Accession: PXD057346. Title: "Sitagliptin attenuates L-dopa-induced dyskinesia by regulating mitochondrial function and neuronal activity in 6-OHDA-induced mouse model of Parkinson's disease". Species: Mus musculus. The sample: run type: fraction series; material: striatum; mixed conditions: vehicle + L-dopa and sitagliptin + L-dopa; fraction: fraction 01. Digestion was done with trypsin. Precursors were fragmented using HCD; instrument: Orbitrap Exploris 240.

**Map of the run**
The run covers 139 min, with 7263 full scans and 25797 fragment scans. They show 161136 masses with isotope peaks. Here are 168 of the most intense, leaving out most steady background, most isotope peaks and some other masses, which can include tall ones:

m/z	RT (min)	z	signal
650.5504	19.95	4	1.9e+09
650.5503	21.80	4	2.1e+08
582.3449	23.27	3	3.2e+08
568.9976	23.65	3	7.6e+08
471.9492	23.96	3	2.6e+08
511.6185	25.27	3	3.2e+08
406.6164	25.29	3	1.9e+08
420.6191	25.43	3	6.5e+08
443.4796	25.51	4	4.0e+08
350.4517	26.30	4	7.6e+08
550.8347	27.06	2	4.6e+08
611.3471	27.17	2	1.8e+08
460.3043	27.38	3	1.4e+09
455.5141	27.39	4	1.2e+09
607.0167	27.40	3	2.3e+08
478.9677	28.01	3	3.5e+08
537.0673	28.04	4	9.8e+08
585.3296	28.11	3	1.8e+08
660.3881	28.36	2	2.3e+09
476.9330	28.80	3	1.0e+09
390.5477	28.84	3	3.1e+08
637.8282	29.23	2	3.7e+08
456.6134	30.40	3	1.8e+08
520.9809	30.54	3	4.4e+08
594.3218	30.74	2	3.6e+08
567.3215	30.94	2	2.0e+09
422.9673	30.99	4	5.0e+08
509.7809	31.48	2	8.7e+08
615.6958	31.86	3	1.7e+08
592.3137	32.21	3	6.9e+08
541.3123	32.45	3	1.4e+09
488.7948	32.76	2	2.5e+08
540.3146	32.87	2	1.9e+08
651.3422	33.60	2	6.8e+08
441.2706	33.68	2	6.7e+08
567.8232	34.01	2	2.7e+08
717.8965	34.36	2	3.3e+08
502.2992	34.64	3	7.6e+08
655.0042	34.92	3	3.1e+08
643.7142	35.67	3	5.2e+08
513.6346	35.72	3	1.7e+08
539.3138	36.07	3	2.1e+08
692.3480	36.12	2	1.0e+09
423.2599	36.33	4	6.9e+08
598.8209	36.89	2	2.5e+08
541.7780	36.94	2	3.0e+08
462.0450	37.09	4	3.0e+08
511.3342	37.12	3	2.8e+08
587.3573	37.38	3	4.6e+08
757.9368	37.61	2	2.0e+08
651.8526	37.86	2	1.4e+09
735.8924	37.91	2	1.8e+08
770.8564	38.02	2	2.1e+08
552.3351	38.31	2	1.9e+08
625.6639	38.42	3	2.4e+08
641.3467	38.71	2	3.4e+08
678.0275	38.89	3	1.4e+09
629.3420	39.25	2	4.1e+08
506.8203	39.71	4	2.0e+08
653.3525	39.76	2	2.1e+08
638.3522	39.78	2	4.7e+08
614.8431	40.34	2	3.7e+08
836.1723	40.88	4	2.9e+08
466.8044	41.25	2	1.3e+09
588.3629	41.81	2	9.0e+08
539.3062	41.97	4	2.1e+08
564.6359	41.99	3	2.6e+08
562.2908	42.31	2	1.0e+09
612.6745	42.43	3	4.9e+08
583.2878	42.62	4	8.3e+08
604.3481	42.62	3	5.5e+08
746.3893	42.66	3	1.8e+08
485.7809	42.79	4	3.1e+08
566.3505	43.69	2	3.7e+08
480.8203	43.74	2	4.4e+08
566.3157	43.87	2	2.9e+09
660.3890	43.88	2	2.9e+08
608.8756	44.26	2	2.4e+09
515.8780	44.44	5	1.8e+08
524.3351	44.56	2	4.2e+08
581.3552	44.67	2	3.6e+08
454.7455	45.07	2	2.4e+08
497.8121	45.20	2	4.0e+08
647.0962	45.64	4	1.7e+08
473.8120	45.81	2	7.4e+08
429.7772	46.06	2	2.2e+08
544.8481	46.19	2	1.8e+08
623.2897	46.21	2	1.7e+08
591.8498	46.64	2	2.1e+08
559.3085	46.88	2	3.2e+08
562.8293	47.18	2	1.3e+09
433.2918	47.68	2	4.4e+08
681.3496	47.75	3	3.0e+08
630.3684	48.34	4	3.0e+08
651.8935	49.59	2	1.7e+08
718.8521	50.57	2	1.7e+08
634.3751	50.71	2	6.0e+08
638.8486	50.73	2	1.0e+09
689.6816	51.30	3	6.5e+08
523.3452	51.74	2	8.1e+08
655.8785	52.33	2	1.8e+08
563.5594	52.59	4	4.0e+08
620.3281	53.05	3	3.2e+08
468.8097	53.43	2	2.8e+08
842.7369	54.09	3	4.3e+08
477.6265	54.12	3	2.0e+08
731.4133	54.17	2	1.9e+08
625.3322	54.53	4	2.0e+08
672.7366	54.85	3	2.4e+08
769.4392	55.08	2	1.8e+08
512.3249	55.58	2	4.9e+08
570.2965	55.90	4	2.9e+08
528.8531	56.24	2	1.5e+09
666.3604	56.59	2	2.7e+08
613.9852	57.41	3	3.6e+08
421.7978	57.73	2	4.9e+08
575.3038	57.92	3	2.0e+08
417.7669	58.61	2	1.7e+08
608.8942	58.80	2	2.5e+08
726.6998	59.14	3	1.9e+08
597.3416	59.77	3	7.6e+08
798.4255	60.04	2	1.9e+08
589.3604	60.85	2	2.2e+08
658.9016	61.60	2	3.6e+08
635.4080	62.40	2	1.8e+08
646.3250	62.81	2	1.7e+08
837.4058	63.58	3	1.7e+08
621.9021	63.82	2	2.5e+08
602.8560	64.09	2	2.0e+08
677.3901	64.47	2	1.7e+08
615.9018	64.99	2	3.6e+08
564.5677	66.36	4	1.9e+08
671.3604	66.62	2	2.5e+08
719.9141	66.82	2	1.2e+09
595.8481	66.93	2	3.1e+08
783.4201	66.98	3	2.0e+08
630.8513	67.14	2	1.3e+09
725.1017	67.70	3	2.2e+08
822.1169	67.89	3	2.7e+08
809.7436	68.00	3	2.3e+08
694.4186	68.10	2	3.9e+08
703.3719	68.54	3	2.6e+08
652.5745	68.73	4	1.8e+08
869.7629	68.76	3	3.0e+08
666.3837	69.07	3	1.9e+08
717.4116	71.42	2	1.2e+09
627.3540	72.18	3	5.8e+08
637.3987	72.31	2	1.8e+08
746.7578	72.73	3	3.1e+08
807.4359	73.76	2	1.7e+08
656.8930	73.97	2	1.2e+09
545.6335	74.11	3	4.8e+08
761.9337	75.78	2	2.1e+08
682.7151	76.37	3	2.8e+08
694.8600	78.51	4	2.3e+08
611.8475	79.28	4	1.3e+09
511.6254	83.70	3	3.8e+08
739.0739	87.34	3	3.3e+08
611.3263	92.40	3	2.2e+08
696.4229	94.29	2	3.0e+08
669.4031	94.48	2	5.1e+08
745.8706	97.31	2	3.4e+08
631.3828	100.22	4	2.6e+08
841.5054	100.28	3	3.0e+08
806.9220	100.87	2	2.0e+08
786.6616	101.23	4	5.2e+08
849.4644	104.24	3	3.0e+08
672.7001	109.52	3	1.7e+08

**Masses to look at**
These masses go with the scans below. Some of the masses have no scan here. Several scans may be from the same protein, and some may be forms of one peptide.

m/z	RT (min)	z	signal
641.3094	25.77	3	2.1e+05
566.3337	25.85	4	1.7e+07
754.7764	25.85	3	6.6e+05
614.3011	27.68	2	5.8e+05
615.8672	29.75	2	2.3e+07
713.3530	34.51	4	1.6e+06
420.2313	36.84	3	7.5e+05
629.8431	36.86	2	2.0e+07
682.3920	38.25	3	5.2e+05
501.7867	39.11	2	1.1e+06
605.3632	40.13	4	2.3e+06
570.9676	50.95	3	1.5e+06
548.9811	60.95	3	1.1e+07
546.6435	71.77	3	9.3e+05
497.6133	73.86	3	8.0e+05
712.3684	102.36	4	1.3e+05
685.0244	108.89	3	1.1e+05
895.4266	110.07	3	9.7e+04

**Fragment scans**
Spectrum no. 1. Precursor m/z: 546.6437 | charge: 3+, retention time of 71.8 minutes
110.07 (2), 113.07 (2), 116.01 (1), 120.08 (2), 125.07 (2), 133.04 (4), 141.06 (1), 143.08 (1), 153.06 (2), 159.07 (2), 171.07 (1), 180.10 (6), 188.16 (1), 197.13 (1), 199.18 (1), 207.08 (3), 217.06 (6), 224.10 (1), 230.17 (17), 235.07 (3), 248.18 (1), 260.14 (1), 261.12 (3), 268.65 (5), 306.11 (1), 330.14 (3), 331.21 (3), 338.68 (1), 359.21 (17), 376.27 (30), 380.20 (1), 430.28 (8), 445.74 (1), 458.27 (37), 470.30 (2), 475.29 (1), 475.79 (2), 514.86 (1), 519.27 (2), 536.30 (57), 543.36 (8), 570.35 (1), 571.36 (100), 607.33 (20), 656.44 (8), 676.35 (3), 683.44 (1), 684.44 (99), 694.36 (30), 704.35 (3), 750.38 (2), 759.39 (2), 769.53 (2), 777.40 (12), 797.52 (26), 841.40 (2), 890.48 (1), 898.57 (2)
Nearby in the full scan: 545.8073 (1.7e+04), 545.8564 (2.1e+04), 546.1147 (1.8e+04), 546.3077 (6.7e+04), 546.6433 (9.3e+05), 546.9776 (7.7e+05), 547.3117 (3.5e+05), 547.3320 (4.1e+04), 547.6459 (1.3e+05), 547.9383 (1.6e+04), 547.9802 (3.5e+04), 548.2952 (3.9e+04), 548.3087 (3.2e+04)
Labelled peaks:
m/z 376.27: y1
m/z 536.30: y2
m/z 268.65: y2^2
m/z 607.33: y3
m/z 694.36: y4
m/z 841.40: y5
m/z 359.21: b1
m/z 458.27: b2
m/z 571.36: b3
m/z 684.44: b4
m/z 797.52: b5
m/z 519.27: y2-17
m/z 260.14: y2-17^2
m/z 676.35: y4-18
m/z 338.68: y4-18^2
m/z 777.40: y5-64
m/z 890.48: y6-64
m/z 331.21: a1
m/z 430.28: a2
m/z 543.36: a3
m/z 656.44: a4
m/z 769.53: a5
m/z 141.06: internal SA-18
m/z 159.07: internal SA
m/z 207.08: internal M(ox)S-28
m/z 217.06: internal M(ox)S-18
m/z 235.07: internal M(ox)S
m/z 261.12: internal LM(ox)
m/z 306.11: internal M(ox)SA
m/z 133.04: imm C(cam)
m/z 230.17: whole tag
Ranked matches:
* (tmt)-EVLLLM(ox)SAC(cam)K(tmt) [secure, 99%]

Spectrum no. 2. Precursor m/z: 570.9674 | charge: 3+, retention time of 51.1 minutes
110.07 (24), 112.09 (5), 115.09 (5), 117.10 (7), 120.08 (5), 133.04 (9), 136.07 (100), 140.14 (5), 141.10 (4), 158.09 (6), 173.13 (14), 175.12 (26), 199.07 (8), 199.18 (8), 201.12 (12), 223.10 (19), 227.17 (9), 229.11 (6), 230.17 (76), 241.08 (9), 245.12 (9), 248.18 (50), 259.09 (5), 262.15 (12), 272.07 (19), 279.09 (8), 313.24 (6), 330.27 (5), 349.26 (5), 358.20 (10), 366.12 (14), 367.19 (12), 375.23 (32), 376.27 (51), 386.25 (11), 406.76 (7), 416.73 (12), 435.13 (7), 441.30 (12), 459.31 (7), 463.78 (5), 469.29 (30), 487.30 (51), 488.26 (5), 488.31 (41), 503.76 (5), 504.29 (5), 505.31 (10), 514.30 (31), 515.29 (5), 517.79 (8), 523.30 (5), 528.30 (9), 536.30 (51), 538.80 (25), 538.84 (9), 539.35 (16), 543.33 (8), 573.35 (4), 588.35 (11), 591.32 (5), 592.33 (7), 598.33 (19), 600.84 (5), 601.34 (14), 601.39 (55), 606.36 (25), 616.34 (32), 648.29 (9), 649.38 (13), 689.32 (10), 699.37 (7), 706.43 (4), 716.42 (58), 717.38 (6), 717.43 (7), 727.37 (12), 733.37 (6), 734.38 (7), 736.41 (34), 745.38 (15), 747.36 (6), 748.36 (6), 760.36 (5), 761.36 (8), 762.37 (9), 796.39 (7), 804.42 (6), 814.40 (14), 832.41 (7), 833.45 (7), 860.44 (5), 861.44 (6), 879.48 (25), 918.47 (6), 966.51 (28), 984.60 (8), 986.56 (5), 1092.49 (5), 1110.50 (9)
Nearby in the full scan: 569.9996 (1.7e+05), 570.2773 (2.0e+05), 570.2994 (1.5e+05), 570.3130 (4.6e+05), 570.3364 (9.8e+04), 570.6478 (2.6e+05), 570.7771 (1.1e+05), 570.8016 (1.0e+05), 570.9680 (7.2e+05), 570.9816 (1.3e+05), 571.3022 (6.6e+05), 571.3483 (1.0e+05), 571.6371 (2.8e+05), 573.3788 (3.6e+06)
Labelled peaks:
m/z 175.12: y1
m/z 262.15: y2
m/z 375.23: y3
m/z 488.31: y4
m/z 601.39: y5
m/z 716.42: y6
m/z 879.48: y7
m/z 966.51: y8
m/z 487.30: b2
m/z 616.34: b3
m/z 745.38: b4
m/z 832.41: b5
m/z 1110.50: b7
m/z 158.09: y1-17
m/z 245.12: y2-17
m/z 358.20: y3-17
m/z 469.29: b2-18
m/z 598.33: b3-18
m/z 727.37: b4-18
m/z 814.40: b5-18
m/z 1092.49: b7-18
m/z 459.31: a2
m/z 588.35: a3
m/z 804.42: a5
m/z 173.13: internal LS-28
m/z 199.18: internal LI-28
m/z 201.12: internal LS
m/z 227.17: internal LI
m/z 229.11: internal DL
m/z 241.08: internal EE-18
m/z 259.09: internal EE
m/z 279.09: internal YD
m/z 366.12: internal SYD
m/z 112.09: imm R-17
m/z 136.07: imm Y
m/z 230.17: whole tag
Ranked matches:
* EK(tmt)EESYDLILSR [secure, 99%]

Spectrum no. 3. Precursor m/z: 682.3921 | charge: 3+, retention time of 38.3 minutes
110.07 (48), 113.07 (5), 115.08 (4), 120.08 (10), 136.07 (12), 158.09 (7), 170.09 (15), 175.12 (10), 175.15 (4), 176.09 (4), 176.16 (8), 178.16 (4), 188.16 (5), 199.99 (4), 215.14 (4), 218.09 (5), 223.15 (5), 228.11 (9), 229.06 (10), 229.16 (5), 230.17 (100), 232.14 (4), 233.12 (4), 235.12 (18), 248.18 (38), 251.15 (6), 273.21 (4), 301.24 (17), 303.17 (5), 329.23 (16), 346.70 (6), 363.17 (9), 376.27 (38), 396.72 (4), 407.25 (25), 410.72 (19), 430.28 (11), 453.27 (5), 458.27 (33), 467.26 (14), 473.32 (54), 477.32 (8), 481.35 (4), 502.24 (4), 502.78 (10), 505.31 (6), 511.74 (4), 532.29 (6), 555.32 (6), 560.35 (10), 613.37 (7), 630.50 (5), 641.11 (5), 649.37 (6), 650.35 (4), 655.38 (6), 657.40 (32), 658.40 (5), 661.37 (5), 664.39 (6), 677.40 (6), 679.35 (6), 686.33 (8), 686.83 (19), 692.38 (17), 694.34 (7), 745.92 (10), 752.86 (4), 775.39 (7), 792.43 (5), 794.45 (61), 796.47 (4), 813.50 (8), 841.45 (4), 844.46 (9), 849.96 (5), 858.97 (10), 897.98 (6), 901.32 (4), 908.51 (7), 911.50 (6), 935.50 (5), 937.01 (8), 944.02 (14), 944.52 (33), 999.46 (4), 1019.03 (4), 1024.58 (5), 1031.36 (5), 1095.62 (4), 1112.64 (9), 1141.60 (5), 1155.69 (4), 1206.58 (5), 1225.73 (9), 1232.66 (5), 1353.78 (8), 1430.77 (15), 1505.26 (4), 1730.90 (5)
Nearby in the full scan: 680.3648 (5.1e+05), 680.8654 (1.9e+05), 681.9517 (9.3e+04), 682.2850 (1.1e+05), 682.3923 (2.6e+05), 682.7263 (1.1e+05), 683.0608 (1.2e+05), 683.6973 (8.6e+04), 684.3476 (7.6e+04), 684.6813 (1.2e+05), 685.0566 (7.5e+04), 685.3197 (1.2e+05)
Labelled peaks:
m/z 376.27: y1
m/z 473.32: y2
m/z 560.35: y3
m/z 657.40: y4
m/z 813.50: y5
m/z 407.25: y5^2
m/z 1112.64: y8
m/z 1225.73: y9
m/z 613.37: y9^2
m/z 1353.78: y10
m/z 677.40: y10^2
m/z 745.92: y11^2
m/z 794.45: y12^2
m/z 858.97: y13^2
m/z 329.23: b1
m/z 458.27: b2
m/z 555.32: b3
m/z 692.38: b4
m/z 346.70: b4^2
m/z 410.72: b5^2
m/z 467.26: b6^2
m/z 502.78: b7^2
m/z 1232.66: b9
m/z 796.47: y5-17
m/z 911.50: y6-17
m/z 1024.58: y7-17
m/z 1095.62: y8-17
m/z 849.96: y13-18^2
m/z 301.24: a1
m/z 430.28: a2
m/z 664.39: a4
m/z 235.12: internal PH
m/z 363.17: internal PHQ
m/z 110.07: imm H
m/z 230.17: whole tag
Ranked matches:
* (tmt)-VEPHQLAIDRPSPK(tmt) [secure, 99%]

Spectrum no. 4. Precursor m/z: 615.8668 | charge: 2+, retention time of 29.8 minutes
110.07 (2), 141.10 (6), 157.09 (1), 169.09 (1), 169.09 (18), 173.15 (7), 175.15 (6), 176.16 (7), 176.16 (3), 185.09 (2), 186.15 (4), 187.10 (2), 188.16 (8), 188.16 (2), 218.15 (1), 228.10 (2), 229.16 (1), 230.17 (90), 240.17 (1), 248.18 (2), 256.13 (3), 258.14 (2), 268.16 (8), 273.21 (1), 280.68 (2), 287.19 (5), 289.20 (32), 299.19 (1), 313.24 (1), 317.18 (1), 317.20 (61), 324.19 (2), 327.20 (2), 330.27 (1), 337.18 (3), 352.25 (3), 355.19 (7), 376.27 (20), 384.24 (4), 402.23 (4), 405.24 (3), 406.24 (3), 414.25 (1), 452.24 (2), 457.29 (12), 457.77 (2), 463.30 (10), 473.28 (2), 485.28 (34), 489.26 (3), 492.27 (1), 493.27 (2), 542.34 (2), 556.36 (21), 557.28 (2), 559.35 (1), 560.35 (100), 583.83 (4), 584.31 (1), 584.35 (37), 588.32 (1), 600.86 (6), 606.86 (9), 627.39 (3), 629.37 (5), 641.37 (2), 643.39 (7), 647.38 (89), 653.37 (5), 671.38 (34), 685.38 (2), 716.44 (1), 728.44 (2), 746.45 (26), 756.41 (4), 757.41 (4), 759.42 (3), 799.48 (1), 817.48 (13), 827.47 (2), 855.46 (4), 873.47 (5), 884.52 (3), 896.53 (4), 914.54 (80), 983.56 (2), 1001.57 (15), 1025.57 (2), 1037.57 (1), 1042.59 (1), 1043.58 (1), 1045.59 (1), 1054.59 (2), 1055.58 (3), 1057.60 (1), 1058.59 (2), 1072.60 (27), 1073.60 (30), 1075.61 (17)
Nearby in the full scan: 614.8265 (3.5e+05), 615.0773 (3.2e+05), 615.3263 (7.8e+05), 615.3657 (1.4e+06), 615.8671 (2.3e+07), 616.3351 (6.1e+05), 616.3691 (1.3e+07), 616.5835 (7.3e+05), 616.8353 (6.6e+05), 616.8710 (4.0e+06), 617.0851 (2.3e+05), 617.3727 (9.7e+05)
Labelled peaks:
m/z 376.27: y1
m/z 463.30: y2
m/z 560.35: y3
m/z 647.38: y4
m/z 324.19: y4^2
m/z 746.45: y5
m/z 817.48: y6
m/z 914.54: y7
m/z 457.77: y7^2
m/z 317.20: b1
m/z 414.25: b2
m/z 485.28: b3
m/z 584.35: b4
m/z 671.38: b5
m/z 855.46: b7
m/z 542.34: y3-18
m/z 629.37: y4-18
m/z 728.44: y5-18
m/z 799.48: y6-18
m/z 896.53: y7-18
m/z 653.37: b5-18
m/z 289.20: a1
m/z 457.29: a3
m/z 556.36: a4
m/z 643.39: a5
m/z 827.47: a7
m/z 606.86: precursor-18^2
m/z 141.10: internal PA-28
m/z 157.09: internal SP-28
m/z 169.09: internal PA
m/z 185.09: internal SP
m/z 187.10: internal VS
m/z 258.14: internal AVS
m/z 268.16: internal PAV
m/z 355.19: internal PAVS
m/z 452.24: internal PAVSP
m/z 230.17: whole tag
Ranked matches:
* (tmt)-SPAVSPSK(tmt) [secure, 99%]

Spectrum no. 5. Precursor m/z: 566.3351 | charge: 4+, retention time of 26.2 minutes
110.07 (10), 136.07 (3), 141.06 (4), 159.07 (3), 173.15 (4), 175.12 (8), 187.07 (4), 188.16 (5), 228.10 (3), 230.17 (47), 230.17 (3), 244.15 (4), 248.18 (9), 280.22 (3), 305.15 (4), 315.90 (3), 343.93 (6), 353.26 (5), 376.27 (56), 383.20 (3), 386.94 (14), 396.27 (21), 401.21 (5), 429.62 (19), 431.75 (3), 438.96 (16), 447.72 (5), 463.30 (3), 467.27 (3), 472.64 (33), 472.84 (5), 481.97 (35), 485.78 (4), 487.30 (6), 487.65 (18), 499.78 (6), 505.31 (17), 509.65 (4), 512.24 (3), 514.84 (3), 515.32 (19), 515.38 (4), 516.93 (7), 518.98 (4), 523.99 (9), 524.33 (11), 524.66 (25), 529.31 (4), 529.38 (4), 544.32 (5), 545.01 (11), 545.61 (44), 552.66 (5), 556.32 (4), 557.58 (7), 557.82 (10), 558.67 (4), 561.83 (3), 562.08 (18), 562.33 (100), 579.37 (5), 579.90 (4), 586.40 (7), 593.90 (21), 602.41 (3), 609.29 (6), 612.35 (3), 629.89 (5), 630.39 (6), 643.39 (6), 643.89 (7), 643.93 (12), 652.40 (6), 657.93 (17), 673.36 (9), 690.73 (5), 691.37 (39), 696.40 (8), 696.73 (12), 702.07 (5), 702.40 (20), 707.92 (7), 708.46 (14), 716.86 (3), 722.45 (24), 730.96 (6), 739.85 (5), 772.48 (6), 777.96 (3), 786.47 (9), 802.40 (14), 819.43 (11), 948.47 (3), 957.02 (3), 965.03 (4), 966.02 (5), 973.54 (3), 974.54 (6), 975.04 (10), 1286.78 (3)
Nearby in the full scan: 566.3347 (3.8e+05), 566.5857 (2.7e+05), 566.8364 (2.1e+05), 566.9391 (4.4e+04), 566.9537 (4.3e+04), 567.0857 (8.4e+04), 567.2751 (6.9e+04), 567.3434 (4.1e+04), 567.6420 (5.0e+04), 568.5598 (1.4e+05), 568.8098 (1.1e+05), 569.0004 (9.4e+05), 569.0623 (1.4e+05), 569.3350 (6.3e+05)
Labelled peaks:
m/z 376.27: y1
m/z 505.31: y2
m/z 562.33: y3
m/z 691.37: y4
m/z 819.43: y5
m/z 948.47: y6
m/z 472.84: b2^2
m/z 529.38: b3^2
m/z 353.26: b3^3
m/z 593.90: b4^2
m/z 396.27: b4^3
m/z 657.93: b5^2
m/z 438.96: b5^3
m/z 722.45: b6^2
m/z 481.97: b6^3
m/z 786.47: b7^2
m/z 524.66: b7^3
m/z 487.30: y2-18
m/z 244.15: y2-18^2
m/z 544.32: y3-18
m/z 673.36: y4-18
m/z 802.40: y5-17
m/z 401.21: y5-18^2
m/z 777.96: b7-17^2
m/z 561.83: precursor-18^4
m/z 562.08: precursor-17^4
m/z 159.07: internal EG-28
m/z 187.07: internal EG
m/z 230.17: whole tag
Ranked matches:
* (tmt)-K(tmt)K(tmt)LEQEQEGEK(tmt) [secure, 99%]

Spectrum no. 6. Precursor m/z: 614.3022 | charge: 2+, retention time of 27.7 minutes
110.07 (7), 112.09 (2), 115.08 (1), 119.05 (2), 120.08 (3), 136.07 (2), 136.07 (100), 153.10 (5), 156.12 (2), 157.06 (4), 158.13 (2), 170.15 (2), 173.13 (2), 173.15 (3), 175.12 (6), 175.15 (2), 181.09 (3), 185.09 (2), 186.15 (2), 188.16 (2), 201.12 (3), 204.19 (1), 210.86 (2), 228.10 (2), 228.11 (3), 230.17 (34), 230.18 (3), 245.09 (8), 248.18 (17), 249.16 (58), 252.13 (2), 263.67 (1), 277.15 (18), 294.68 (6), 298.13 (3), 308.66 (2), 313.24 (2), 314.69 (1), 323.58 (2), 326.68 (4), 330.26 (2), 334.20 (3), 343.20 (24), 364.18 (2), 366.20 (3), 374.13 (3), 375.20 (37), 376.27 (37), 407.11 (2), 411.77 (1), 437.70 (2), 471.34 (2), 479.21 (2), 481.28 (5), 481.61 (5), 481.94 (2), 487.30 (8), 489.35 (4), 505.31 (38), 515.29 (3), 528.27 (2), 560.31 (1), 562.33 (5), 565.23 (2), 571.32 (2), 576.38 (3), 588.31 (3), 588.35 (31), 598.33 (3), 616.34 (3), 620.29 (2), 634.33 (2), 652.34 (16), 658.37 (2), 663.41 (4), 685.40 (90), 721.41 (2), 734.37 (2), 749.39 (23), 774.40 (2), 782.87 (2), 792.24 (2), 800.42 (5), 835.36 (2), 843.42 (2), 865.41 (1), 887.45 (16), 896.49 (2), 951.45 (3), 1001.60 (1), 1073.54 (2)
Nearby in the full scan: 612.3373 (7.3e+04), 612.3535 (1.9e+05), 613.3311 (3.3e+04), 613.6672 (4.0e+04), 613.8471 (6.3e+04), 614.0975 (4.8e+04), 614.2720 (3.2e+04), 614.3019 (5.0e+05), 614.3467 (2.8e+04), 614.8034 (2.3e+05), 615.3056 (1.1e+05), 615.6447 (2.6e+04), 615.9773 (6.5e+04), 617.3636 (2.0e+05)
Labelled peaks:
m/z 376.27: y1
m/z 505.31: y2
m/z 652.34: y3
m/z 749.39: y4
m/z 375.20: y4^2
m/z 951.45: y6
m/z 277.15: b2
m/z 364.18: b3
m/z 479.21: b4
m/z 487.30: y2-18
m/z 588.35: y3-64
m/z 634.33: y3-18
m/z 685.40: y4-64
m/z 343.20: y4-64^2
m/z 366.20: y4-18^2
m/z 800.42: y5-64
m/z 887.45: y6-64
m/z 249.16: a2
m/z 173.13: internal LS-28
m/z 201.12: internal LS
m/z 245.09: internal PM(ox)
m/z 374.13: internal PM(ox)E
m/z 136.07: imm Y
m/z 230.17: whole tag
Ranked matches:
* YLSDPM(ox)EK(tmt) [secure, 99%]

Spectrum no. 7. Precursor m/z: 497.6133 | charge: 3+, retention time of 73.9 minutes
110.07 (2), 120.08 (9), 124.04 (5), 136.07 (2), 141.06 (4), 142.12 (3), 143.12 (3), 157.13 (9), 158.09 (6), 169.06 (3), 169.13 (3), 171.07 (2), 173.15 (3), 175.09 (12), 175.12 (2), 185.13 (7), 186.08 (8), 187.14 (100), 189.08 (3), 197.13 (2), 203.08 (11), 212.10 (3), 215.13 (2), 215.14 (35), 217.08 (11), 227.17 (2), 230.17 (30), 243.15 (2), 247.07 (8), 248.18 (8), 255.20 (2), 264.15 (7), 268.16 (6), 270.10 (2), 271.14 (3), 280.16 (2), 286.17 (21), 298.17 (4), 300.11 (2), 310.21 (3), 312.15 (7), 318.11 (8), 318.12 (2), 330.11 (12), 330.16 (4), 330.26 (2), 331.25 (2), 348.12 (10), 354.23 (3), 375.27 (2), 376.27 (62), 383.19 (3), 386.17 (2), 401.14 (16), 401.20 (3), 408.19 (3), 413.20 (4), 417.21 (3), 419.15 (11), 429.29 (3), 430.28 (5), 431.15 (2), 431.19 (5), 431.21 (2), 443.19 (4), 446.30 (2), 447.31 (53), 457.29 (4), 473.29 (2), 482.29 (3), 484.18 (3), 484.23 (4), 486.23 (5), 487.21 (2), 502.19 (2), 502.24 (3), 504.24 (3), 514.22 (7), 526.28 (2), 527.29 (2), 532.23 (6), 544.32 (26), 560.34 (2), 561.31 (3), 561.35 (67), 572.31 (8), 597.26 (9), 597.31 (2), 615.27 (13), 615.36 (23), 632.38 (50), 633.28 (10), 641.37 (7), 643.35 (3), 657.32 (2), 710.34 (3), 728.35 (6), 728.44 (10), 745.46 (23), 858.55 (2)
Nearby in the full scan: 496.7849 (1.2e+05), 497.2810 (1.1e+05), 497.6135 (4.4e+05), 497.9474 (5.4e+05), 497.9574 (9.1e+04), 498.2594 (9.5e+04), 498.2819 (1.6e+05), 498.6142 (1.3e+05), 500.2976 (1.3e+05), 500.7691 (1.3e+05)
Labelled peaks:
m/z 376.27: y1
m/z 447.31: y2
m/z 561.35: y3
m/z 632.38: y4
m/z 745.46: y5
m/z 858.55: y6
m/z 215.14: b2
m/z 286.17: b3
m/z 417.21: b4
m/z 532.23: b5
m/z 633.28: b6
m/z 429.29: y2-18
m/z 430.28: y2-17
m/z 544.32: y3-17
m/z 615.36: y4-17
m/z 728.44: y5-17
m/z 197.13: b2-18
m/z 268.16: b3-18
m/z 514.22: b5-18
m/z 615.27: b6-18
m/z 728.35: b7-18
m/z 187.14: a2
m/z 504.24: a5
m/z 157.13: internal LA-28
m/z 158.09: internal AN-28
m/z 175.09: internal AM-28
m/z 185.13: internal LA
m/z 186.08: internal AN
m/z 189.08: internal DT-28
m/z 203.08: internal AM
m/z 217.08: internal DT
m/z 227.17: internal IL
m/z 247.07: internal MD
m/z 312.15: internal DTI-18
m/z 318.11: internal AMD
m/z 330.11: internal MDT-18
m/z 330.16: internal DTI
m/z 348.12: internal MDT
m/z 419.15: internal AMDT
m/z 431.19: internal LAMD
m/z 230.17: whole tag
Ranked matches:
* TLAMDTILANAK(tmt) [secure, 99%]

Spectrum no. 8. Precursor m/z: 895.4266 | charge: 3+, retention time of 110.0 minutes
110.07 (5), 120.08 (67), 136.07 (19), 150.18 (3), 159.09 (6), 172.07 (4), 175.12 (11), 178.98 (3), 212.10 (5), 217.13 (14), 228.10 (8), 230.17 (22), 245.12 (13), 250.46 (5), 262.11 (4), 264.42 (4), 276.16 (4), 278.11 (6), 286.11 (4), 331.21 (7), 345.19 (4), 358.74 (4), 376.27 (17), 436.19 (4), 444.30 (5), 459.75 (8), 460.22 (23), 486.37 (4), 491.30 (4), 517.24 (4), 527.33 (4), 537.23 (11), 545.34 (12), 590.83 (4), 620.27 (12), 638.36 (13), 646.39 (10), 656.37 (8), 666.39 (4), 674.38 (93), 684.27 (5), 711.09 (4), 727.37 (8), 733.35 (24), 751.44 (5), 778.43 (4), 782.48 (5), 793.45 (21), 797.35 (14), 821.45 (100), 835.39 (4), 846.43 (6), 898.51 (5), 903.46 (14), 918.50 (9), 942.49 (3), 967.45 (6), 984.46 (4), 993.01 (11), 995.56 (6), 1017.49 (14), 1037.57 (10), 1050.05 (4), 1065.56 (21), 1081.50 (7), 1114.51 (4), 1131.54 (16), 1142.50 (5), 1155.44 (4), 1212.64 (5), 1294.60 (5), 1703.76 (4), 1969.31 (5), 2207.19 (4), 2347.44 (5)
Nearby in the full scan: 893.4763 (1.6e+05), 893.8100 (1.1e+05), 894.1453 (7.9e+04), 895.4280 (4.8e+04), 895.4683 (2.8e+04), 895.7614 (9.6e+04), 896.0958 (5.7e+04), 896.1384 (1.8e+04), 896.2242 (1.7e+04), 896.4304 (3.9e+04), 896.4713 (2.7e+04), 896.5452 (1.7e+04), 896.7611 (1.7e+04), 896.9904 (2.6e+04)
Labelled peaks:
m/z 175.12: y1
m/z 436.19: y3
m/z 537.23: y4
m/z 684.27: y5
m/z 797.35: y6
m/z 967.45: y8
m/z 1081.50: y9
m/z 331.21: b1
m/z 444.30: b2
m/z 545.34: b3
m/z 674.38: b4
m/z 821.45: b5
m/z 918.50: b6
m/z 1065.56: b7
m/z 1212.64: b8
m/z 620.27: y5-64
m/z 733.35: y6-64
m/z 846.43: y7-64
m/z 903.46: y8-64
m/z 1017.49: y9-64
m/z 1131.54: y10-64
m/z 1294.60: y11-64
m/z 527.33: b3-18
m/z 656.37: b4-18
m/z 646.39: a4
m/z 793.45: a5
m/z 1037.57: a7
m/z 172.07: internal NG
m/z 217.13: internal FP-28
m/z 245.12: internal FP
m/z 262.11: internal FN
m/z 278.11: internal NY
m/z 286.11: internal NNG
m/z 120.08: imm F
m/z 136.07: imm Y
m/z 230.17: whole tag
Ranked matches:
* (tmt)-TITEFPFFNYNNGILM(ox)TTC(cam)R [secure, 99%]

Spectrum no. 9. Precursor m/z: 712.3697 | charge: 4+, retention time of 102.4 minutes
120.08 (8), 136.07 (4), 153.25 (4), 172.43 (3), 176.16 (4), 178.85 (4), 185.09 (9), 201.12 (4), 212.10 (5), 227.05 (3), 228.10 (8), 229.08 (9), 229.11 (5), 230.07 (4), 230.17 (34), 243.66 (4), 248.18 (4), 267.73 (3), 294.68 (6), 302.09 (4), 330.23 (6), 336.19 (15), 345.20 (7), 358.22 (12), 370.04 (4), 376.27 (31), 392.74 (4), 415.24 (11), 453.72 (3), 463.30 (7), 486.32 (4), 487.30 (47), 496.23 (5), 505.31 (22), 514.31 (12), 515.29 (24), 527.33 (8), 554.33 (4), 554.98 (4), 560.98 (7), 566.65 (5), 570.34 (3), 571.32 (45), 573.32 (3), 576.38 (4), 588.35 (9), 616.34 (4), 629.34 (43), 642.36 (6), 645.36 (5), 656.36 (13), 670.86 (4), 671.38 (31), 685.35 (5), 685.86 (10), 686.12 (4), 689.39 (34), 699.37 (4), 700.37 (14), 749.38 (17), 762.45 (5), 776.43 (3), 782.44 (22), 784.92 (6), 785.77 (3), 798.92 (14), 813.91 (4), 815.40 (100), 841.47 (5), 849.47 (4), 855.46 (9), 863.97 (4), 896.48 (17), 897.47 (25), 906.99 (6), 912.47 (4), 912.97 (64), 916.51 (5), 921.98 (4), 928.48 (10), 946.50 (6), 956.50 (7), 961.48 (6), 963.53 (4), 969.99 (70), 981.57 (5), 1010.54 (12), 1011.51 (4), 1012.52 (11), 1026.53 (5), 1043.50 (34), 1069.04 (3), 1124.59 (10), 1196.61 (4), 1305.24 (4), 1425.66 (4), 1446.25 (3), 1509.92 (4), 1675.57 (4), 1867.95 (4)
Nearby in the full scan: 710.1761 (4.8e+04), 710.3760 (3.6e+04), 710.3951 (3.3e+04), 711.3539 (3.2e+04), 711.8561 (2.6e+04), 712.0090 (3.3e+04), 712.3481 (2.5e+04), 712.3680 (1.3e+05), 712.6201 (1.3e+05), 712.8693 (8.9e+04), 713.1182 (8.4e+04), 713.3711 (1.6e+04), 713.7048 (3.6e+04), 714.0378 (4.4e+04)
Labelled peaks: -
Ranked matches: no reliable match

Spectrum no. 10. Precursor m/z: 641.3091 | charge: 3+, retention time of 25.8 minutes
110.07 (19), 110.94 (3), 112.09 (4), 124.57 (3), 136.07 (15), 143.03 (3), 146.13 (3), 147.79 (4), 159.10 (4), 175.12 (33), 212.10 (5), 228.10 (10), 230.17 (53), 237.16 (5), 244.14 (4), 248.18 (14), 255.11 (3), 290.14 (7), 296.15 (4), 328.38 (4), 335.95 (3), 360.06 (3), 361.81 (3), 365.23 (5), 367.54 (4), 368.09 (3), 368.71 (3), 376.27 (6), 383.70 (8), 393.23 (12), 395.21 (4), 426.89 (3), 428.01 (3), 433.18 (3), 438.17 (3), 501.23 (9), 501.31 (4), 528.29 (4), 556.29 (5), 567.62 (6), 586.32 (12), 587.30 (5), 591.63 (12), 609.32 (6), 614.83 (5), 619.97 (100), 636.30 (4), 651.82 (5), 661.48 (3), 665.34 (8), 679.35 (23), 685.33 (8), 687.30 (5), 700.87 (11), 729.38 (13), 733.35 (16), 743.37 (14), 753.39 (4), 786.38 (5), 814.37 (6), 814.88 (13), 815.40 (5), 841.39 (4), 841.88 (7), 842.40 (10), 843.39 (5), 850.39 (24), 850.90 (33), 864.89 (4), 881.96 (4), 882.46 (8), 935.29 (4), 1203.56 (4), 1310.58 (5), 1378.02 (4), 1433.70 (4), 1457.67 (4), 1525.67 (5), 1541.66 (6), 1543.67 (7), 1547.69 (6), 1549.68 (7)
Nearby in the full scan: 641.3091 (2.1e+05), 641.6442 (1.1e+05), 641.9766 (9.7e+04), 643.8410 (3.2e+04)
Labelled peaks:
m/z 175.12: y1
m/z 290.14: y2
m/z 393.23: b1
m/z 556.29: b2
m/z 685.33: b3
m/z 814.37: b4
m/z 586.32: b5^2
m/z 614.83: b6^2
m/z 679.35: b7^2
m/z 743.37: b8^2
m/z 501.23: y4-64
m/z 687.30: y6-64
m/z 365.23: a1
m/z 528.29: a2
m/z 786.38: a4
m/z 619.97: precursor-64^3
m/z 112.09: imm R-17
m/z 136.07: imm Y
m/z 230.17: whole tag
Ranked matches:
* (tmt)-YYEEK(tmt)GEQM(ox)DR [secure, 99%]

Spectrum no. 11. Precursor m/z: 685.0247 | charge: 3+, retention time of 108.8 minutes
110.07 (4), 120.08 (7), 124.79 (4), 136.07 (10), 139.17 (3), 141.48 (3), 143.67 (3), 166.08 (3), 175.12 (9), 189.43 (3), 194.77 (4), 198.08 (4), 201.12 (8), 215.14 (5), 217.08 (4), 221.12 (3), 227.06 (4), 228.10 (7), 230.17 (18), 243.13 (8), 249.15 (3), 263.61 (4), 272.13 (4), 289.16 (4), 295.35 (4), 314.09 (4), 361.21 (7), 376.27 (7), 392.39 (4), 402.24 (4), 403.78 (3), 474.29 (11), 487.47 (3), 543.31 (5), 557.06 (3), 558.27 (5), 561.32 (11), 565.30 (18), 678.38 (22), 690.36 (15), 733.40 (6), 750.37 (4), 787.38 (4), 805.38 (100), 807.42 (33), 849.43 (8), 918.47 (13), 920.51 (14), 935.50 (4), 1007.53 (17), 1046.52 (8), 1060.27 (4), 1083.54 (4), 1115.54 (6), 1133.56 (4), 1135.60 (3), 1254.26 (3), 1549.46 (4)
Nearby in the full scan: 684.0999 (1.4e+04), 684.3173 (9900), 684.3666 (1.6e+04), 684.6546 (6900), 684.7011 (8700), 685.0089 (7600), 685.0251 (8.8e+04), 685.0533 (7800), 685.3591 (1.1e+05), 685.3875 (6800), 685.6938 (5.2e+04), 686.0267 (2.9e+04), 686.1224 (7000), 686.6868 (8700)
Labelled peaks:
m/z 175.12: y1
m/z 289.16: y2
m/z 402.24: y3
m/z 565.30: y4
m/z 678.38: y5
m/z 807.42: y6
m/z 920.51: y7
m/z 1007.53: y8
m/z 1135.60: y9
m/z 361.21: b1
m/z 474.29: b2
m/z 561.32: b3
m/z 690.36: b4
m/z 805.38: b5
m/z 918.47: b6
m/z 1046.52: b7
m/z 1133.56: b8
m/z 272.13: y2-17
m/z 543.31: b3-18
m/z 787.38: b5-18
m/z 1115.54: b8-18
m/z 201.12: internal LS
m/z 215.14: internal LE-28
m/z 217.08: internal SE
m/z 243.13: internal LE
m/z 136.07: imm Y
m/z 230.17: whole tag
Ranked matches:
* (tmt)-MLSEDLQSLELYINR [secure, 99%]

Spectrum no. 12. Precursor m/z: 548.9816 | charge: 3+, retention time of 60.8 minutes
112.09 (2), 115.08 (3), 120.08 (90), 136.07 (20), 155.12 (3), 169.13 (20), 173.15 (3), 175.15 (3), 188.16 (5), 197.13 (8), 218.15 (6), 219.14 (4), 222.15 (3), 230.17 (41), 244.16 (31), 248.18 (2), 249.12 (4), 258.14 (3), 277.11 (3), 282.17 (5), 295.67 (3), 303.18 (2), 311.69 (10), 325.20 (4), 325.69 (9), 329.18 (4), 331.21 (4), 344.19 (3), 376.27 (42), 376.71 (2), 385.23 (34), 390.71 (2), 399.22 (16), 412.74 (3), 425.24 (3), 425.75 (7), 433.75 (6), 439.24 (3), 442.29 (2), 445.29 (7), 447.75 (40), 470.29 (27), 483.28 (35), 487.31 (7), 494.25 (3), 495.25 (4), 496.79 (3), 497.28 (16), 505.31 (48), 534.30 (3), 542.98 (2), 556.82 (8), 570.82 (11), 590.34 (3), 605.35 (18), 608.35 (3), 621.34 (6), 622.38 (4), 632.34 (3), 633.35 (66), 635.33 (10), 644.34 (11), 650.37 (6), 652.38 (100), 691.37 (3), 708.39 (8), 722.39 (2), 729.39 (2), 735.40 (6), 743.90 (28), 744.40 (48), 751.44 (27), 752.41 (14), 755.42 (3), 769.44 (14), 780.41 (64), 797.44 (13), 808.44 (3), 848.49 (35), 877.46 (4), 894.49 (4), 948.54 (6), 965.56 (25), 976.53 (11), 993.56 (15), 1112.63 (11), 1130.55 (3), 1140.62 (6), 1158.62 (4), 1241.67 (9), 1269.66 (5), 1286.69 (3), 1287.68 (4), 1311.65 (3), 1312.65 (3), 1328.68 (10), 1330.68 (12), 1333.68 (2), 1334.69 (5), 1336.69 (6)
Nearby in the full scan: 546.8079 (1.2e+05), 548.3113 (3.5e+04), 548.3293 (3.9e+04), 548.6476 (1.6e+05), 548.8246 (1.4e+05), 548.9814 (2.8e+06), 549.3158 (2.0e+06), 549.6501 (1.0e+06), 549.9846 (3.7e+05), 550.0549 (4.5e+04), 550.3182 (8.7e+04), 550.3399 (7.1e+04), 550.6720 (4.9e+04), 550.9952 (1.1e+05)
Labelled peaks:
m/z 376.27: y1
m/z 505.31: y2
m/z 652.38: y3
m/z 751.44: y4
m/z 848.49: y5
m/z 1158.62: y7
m/z 331.21: b1
m/z 487.31: b2
m/z 244.16: b2^2
m/z 650.37: b3
m/z 325.69: b3^2
m/z 797.44: b4
m/z 399.22: b4^2
m/z 894.49: b5
m/z 447.75: b5^2
m/z 993.56: b6
m/z 497.28: b6^2
m/z 1140.62: b7
m/z 570.82: b7^2
m/z 1269.66: b8
m/z 635.33: b8^2
m/z 470.29: b2-17
m/z 633.35: b3-17
m/z 780.41: b4-17
m/z 390.71: b4-17^2
m/z 877.46: b5-17
m/z 439.24: b5-17^2
m/z 976.53: b6-17
m/z 622.38: a3
m/z 769.44: a4
m/z 965.56: a6
m/z 1112.63: a7
m/z 1241.67: a8
m/z 542.98: precursor-18^3
m/z 169.13: internal PV-28
m/z 197.13: internal PV
m/z 249.12: internal FE-28
m/z 277.11: internal FE
m/z 344.19: internal FPV
m/z 112.09: imm R-17
m/z 120.08: imm F
m/z 136.07: imm Y
m/z 230.17: whole tag
Ranked matches:
* (tmt)-TRYFPVFEK(tmt) [secure, 99%]

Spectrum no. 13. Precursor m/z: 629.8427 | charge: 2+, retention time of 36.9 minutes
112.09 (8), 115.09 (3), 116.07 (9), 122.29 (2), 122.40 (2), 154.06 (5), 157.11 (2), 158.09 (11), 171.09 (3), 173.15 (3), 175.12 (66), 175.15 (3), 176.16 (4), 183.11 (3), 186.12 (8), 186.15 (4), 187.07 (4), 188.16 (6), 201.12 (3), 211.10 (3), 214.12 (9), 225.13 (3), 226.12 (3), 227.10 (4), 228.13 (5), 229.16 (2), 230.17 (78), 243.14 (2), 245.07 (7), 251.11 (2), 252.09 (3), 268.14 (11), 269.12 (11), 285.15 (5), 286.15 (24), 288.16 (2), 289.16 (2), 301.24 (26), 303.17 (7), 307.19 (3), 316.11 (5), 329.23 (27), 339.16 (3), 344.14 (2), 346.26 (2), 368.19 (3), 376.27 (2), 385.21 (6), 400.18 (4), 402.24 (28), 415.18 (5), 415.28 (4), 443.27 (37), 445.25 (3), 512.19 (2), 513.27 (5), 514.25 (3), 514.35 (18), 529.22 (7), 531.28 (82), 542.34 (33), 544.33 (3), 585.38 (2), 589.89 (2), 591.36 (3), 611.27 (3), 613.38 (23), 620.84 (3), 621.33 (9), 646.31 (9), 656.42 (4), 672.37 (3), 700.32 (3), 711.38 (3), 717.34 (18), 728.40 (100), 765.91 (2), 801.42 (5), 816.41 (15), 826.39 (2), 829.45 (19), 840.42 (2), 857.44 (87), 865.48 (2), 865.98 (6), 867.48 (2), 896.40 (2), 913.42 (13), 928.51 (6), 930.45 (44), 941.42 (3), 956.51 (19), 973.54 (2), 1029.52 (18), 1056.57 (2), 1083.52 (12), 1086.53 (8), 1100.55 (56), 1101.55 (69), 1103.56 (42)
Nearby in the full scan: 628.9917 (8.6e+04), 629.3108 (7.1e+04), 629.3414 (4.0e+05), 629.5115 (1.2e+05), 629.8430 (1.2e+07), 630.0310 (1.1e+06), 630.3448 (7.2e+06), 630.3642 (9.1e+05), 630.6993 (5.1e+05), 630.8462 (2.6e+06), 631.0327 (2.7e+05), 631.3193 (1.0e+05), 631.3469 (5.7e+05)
Labelled peaks:
m/z 175.12: y1
m/z 303.17: y2
m/z 402.24: y3
m/z 531.28: y4
m/z 646.31: y5
m/z 717.34: y6
m/z 816.41: y7
m/z 930.45: y8
m/z 329.23: b1
m/z 443.27: b2
m/z 542.34: b3
m/z 613.38: b4
m/z 728.40: b5
m/z 857.44: b6
m/z 956.51: b7
m/z 157.11: y1-18
m/z 158.09: y1-17
m/z 286.15: y2-17
m/z 385.21: y3-17
m/z 513.27: y4-18
m/z 514.25: y4-17
m/z 700.32: y6-17
m/z 913.42: y8-17
m/z 711.38: b5-17
m/z 840.42: b6-17
m/z 301.24: a1
m/z 415.28: a2
m/z 514.35: a3
m/z 585.38: a4
m/z 829.45: a6
m/z 928.51: a7
m/z 620.84: precursor-18^2
m/z 621.33: precursor-17^2
m/z 186.12: internal NV-28
m/z 187.07: internal AD
m/z 214.12: internal NV
m/z 228.13: internal VQ
m/z 245.07: internal DE
m/z 285.15: internal NVA
m/z 316.11: internal ADE
m/z 344.14: internal DEV
m/z 400.18: internal NVAD
m/z 415.18: internal VADE
m/z 112.09: imm R-17
m/z 230.17: whole tag
Ranked matches:
* (tmt)-VNVADEVQR [secure, 99%]

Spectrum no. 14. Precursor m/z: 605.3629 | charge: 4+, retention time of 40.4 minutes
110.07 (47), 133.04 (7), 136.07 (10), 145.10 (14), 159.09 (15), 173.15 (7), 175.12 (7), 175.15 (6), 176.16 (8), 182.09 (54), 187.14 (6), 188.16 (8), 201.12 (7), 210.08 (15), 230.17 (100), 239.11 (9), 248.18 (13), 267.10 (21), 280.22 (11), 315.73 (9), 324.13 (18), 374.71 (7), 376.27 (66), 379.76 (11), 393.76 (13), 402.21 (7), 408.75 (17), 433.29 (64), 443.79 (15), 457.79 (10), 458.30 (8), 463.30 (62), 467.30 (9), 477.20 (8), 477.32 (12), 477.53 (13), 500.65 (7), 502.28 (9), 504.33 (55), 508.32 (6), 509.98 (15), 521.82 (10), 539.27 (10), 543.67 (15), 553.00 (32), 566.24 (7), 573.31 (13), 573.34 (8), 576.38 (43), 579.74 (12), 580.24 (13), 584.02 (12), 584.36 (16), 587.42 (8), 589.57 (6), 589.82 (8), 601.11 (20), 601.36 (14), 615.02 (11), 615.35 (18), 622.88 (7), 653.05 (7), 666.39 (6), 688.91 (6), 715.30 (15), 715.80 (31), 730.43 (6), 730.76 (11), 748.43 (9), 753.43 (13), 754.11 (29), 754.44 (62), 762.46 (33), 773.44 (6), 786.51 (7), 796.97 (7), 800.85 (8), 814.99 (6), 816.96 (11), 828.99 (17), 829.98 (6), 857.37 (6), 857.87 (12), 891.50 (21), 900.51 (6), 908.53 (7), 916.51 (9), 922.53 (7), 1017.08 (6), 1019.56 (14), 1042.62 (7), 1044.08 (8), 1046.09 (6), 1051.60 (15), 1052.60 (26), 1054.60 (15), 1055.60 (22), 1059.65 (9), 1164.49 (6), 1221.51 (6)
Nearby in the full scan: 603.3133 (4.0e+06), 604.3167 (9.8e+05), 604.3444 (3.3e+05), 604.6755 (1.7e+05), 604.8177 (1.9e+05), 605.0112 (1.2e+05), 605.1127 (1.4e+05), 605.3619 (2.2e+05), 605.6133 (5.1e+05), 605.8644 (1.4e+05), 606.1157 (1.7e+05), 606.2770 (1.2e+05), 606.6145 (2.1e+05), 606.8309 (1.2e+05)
Labelled peaks:
m/z 376.27: y1
m/z 463.30: y2
m/z 576.38: y3
m/z 762.46: y4
m/z 891.50: y5
m/z 1019.56: y6
m/z 688.91: y7^2
m/z 816.96: y9^2
m/z 916.51: y11^2
m/z 587.42: b1
m/z 786.51: b3
m/z 393.76: b3^2
m/z 457.79: b4^2
m/z 1042.62: b5
m/z 521.82: b5^2
m/z 467.30: b6^3
m/z 509.98: b7^3
m/z 828.99: b8^2
m/z 553.00: b8^3
m/z 615.02: b9^3
m/z 601.11: precursor-17^4
m/z 615.35: internal K(tmt)QE
m/z 159.09: imm W
m/z 230.17: whole tag
m/z 601.36: precursor-17^4 13C
Ranked matches:
* (tmt)-K(tmt)AQQQK(tmt)QEWLSK(tmt) [secure, 99%]

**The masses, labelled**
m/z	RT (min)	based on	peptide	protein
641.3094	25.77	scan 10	(tmt)-YYEEK(tmt)GEQM(ox)DR	Ift140
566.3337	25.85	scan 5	(tmt)-K(tmt)K(tmt)LEQEQEGEK(tmt)	Add2
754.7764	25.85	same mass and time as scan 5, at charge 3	(tmt)-K(tmt)K(tmt)LEQEQEGEK(tmt)	Add2
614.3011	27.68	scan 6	YLSDPM(ox)EK(tmt)	Synpr
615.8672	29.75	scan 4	(tmt)-SPAVSPSK(tmt)	Add2
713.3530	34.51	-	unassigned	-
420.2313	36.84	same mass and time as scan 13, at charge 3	(tmt)-VNVADEVQR	Add2
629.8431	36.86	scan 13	(tmt)-VNVADEVQR	Add2
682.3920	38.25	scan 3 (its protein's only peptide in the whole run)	(tmt)-VEPHQLAIDRPSPK(tmt)	Atat1 (rests on one peptide)
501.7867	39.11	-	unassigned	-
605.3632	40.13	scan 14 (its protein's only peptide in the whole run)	(tmt)-K(tmt)AQQQK(tmt)QEWLSK(tmt)	Txndc9 (rests on one peptide)
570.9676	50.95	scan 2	EK(tmt)EESYDLILSR	Gsta4
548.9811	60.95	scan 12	(tmt)-TRYFPVFEK(tmt)	Gsta4
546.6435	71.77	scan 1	(tmt)-EVLLLM(ox)SAC(cam)K(tmt)	Synpr
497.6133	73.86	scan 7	TLAMDTILANAK(tmt)	Gnpda2
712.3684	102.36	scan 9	unassigned	-
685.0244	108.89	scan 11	(tmt)-MLSEDLQSLELYINR	Ift140
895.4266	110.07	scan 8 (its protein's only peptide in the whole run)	(tmt)-TITEFPFFNYNNGILM(ox)TTC(cam)R	Rasgrf1 (rests on one peptide)

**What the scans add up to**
- Scans 1 and 6: 2 peptides of Synaptoporin (Synpr, Q8BGN8). These scans cover residues 150-159 and 210-217 of its 265 residues.
- Scans 2 and 12: 2 peptides of Glutathione S-transferase A4 (Gsta4, P24472). These scans cover residues 116-127 and 130-138 of its 222 residues.
- Scans 4, 5 and 13: 3 peptides of Beta-adducin (Add2, Q9QYB8). These scans cover residues 443-451, 575-585 and 614-621 of its 725 residues.
- Scans 10 and 11: 2 peptides of Intraflagellar transport protein 140 homolog (Ift140, E9PY46). These scans cover residues 938-952 and 1074-1084 of its 1464 residues.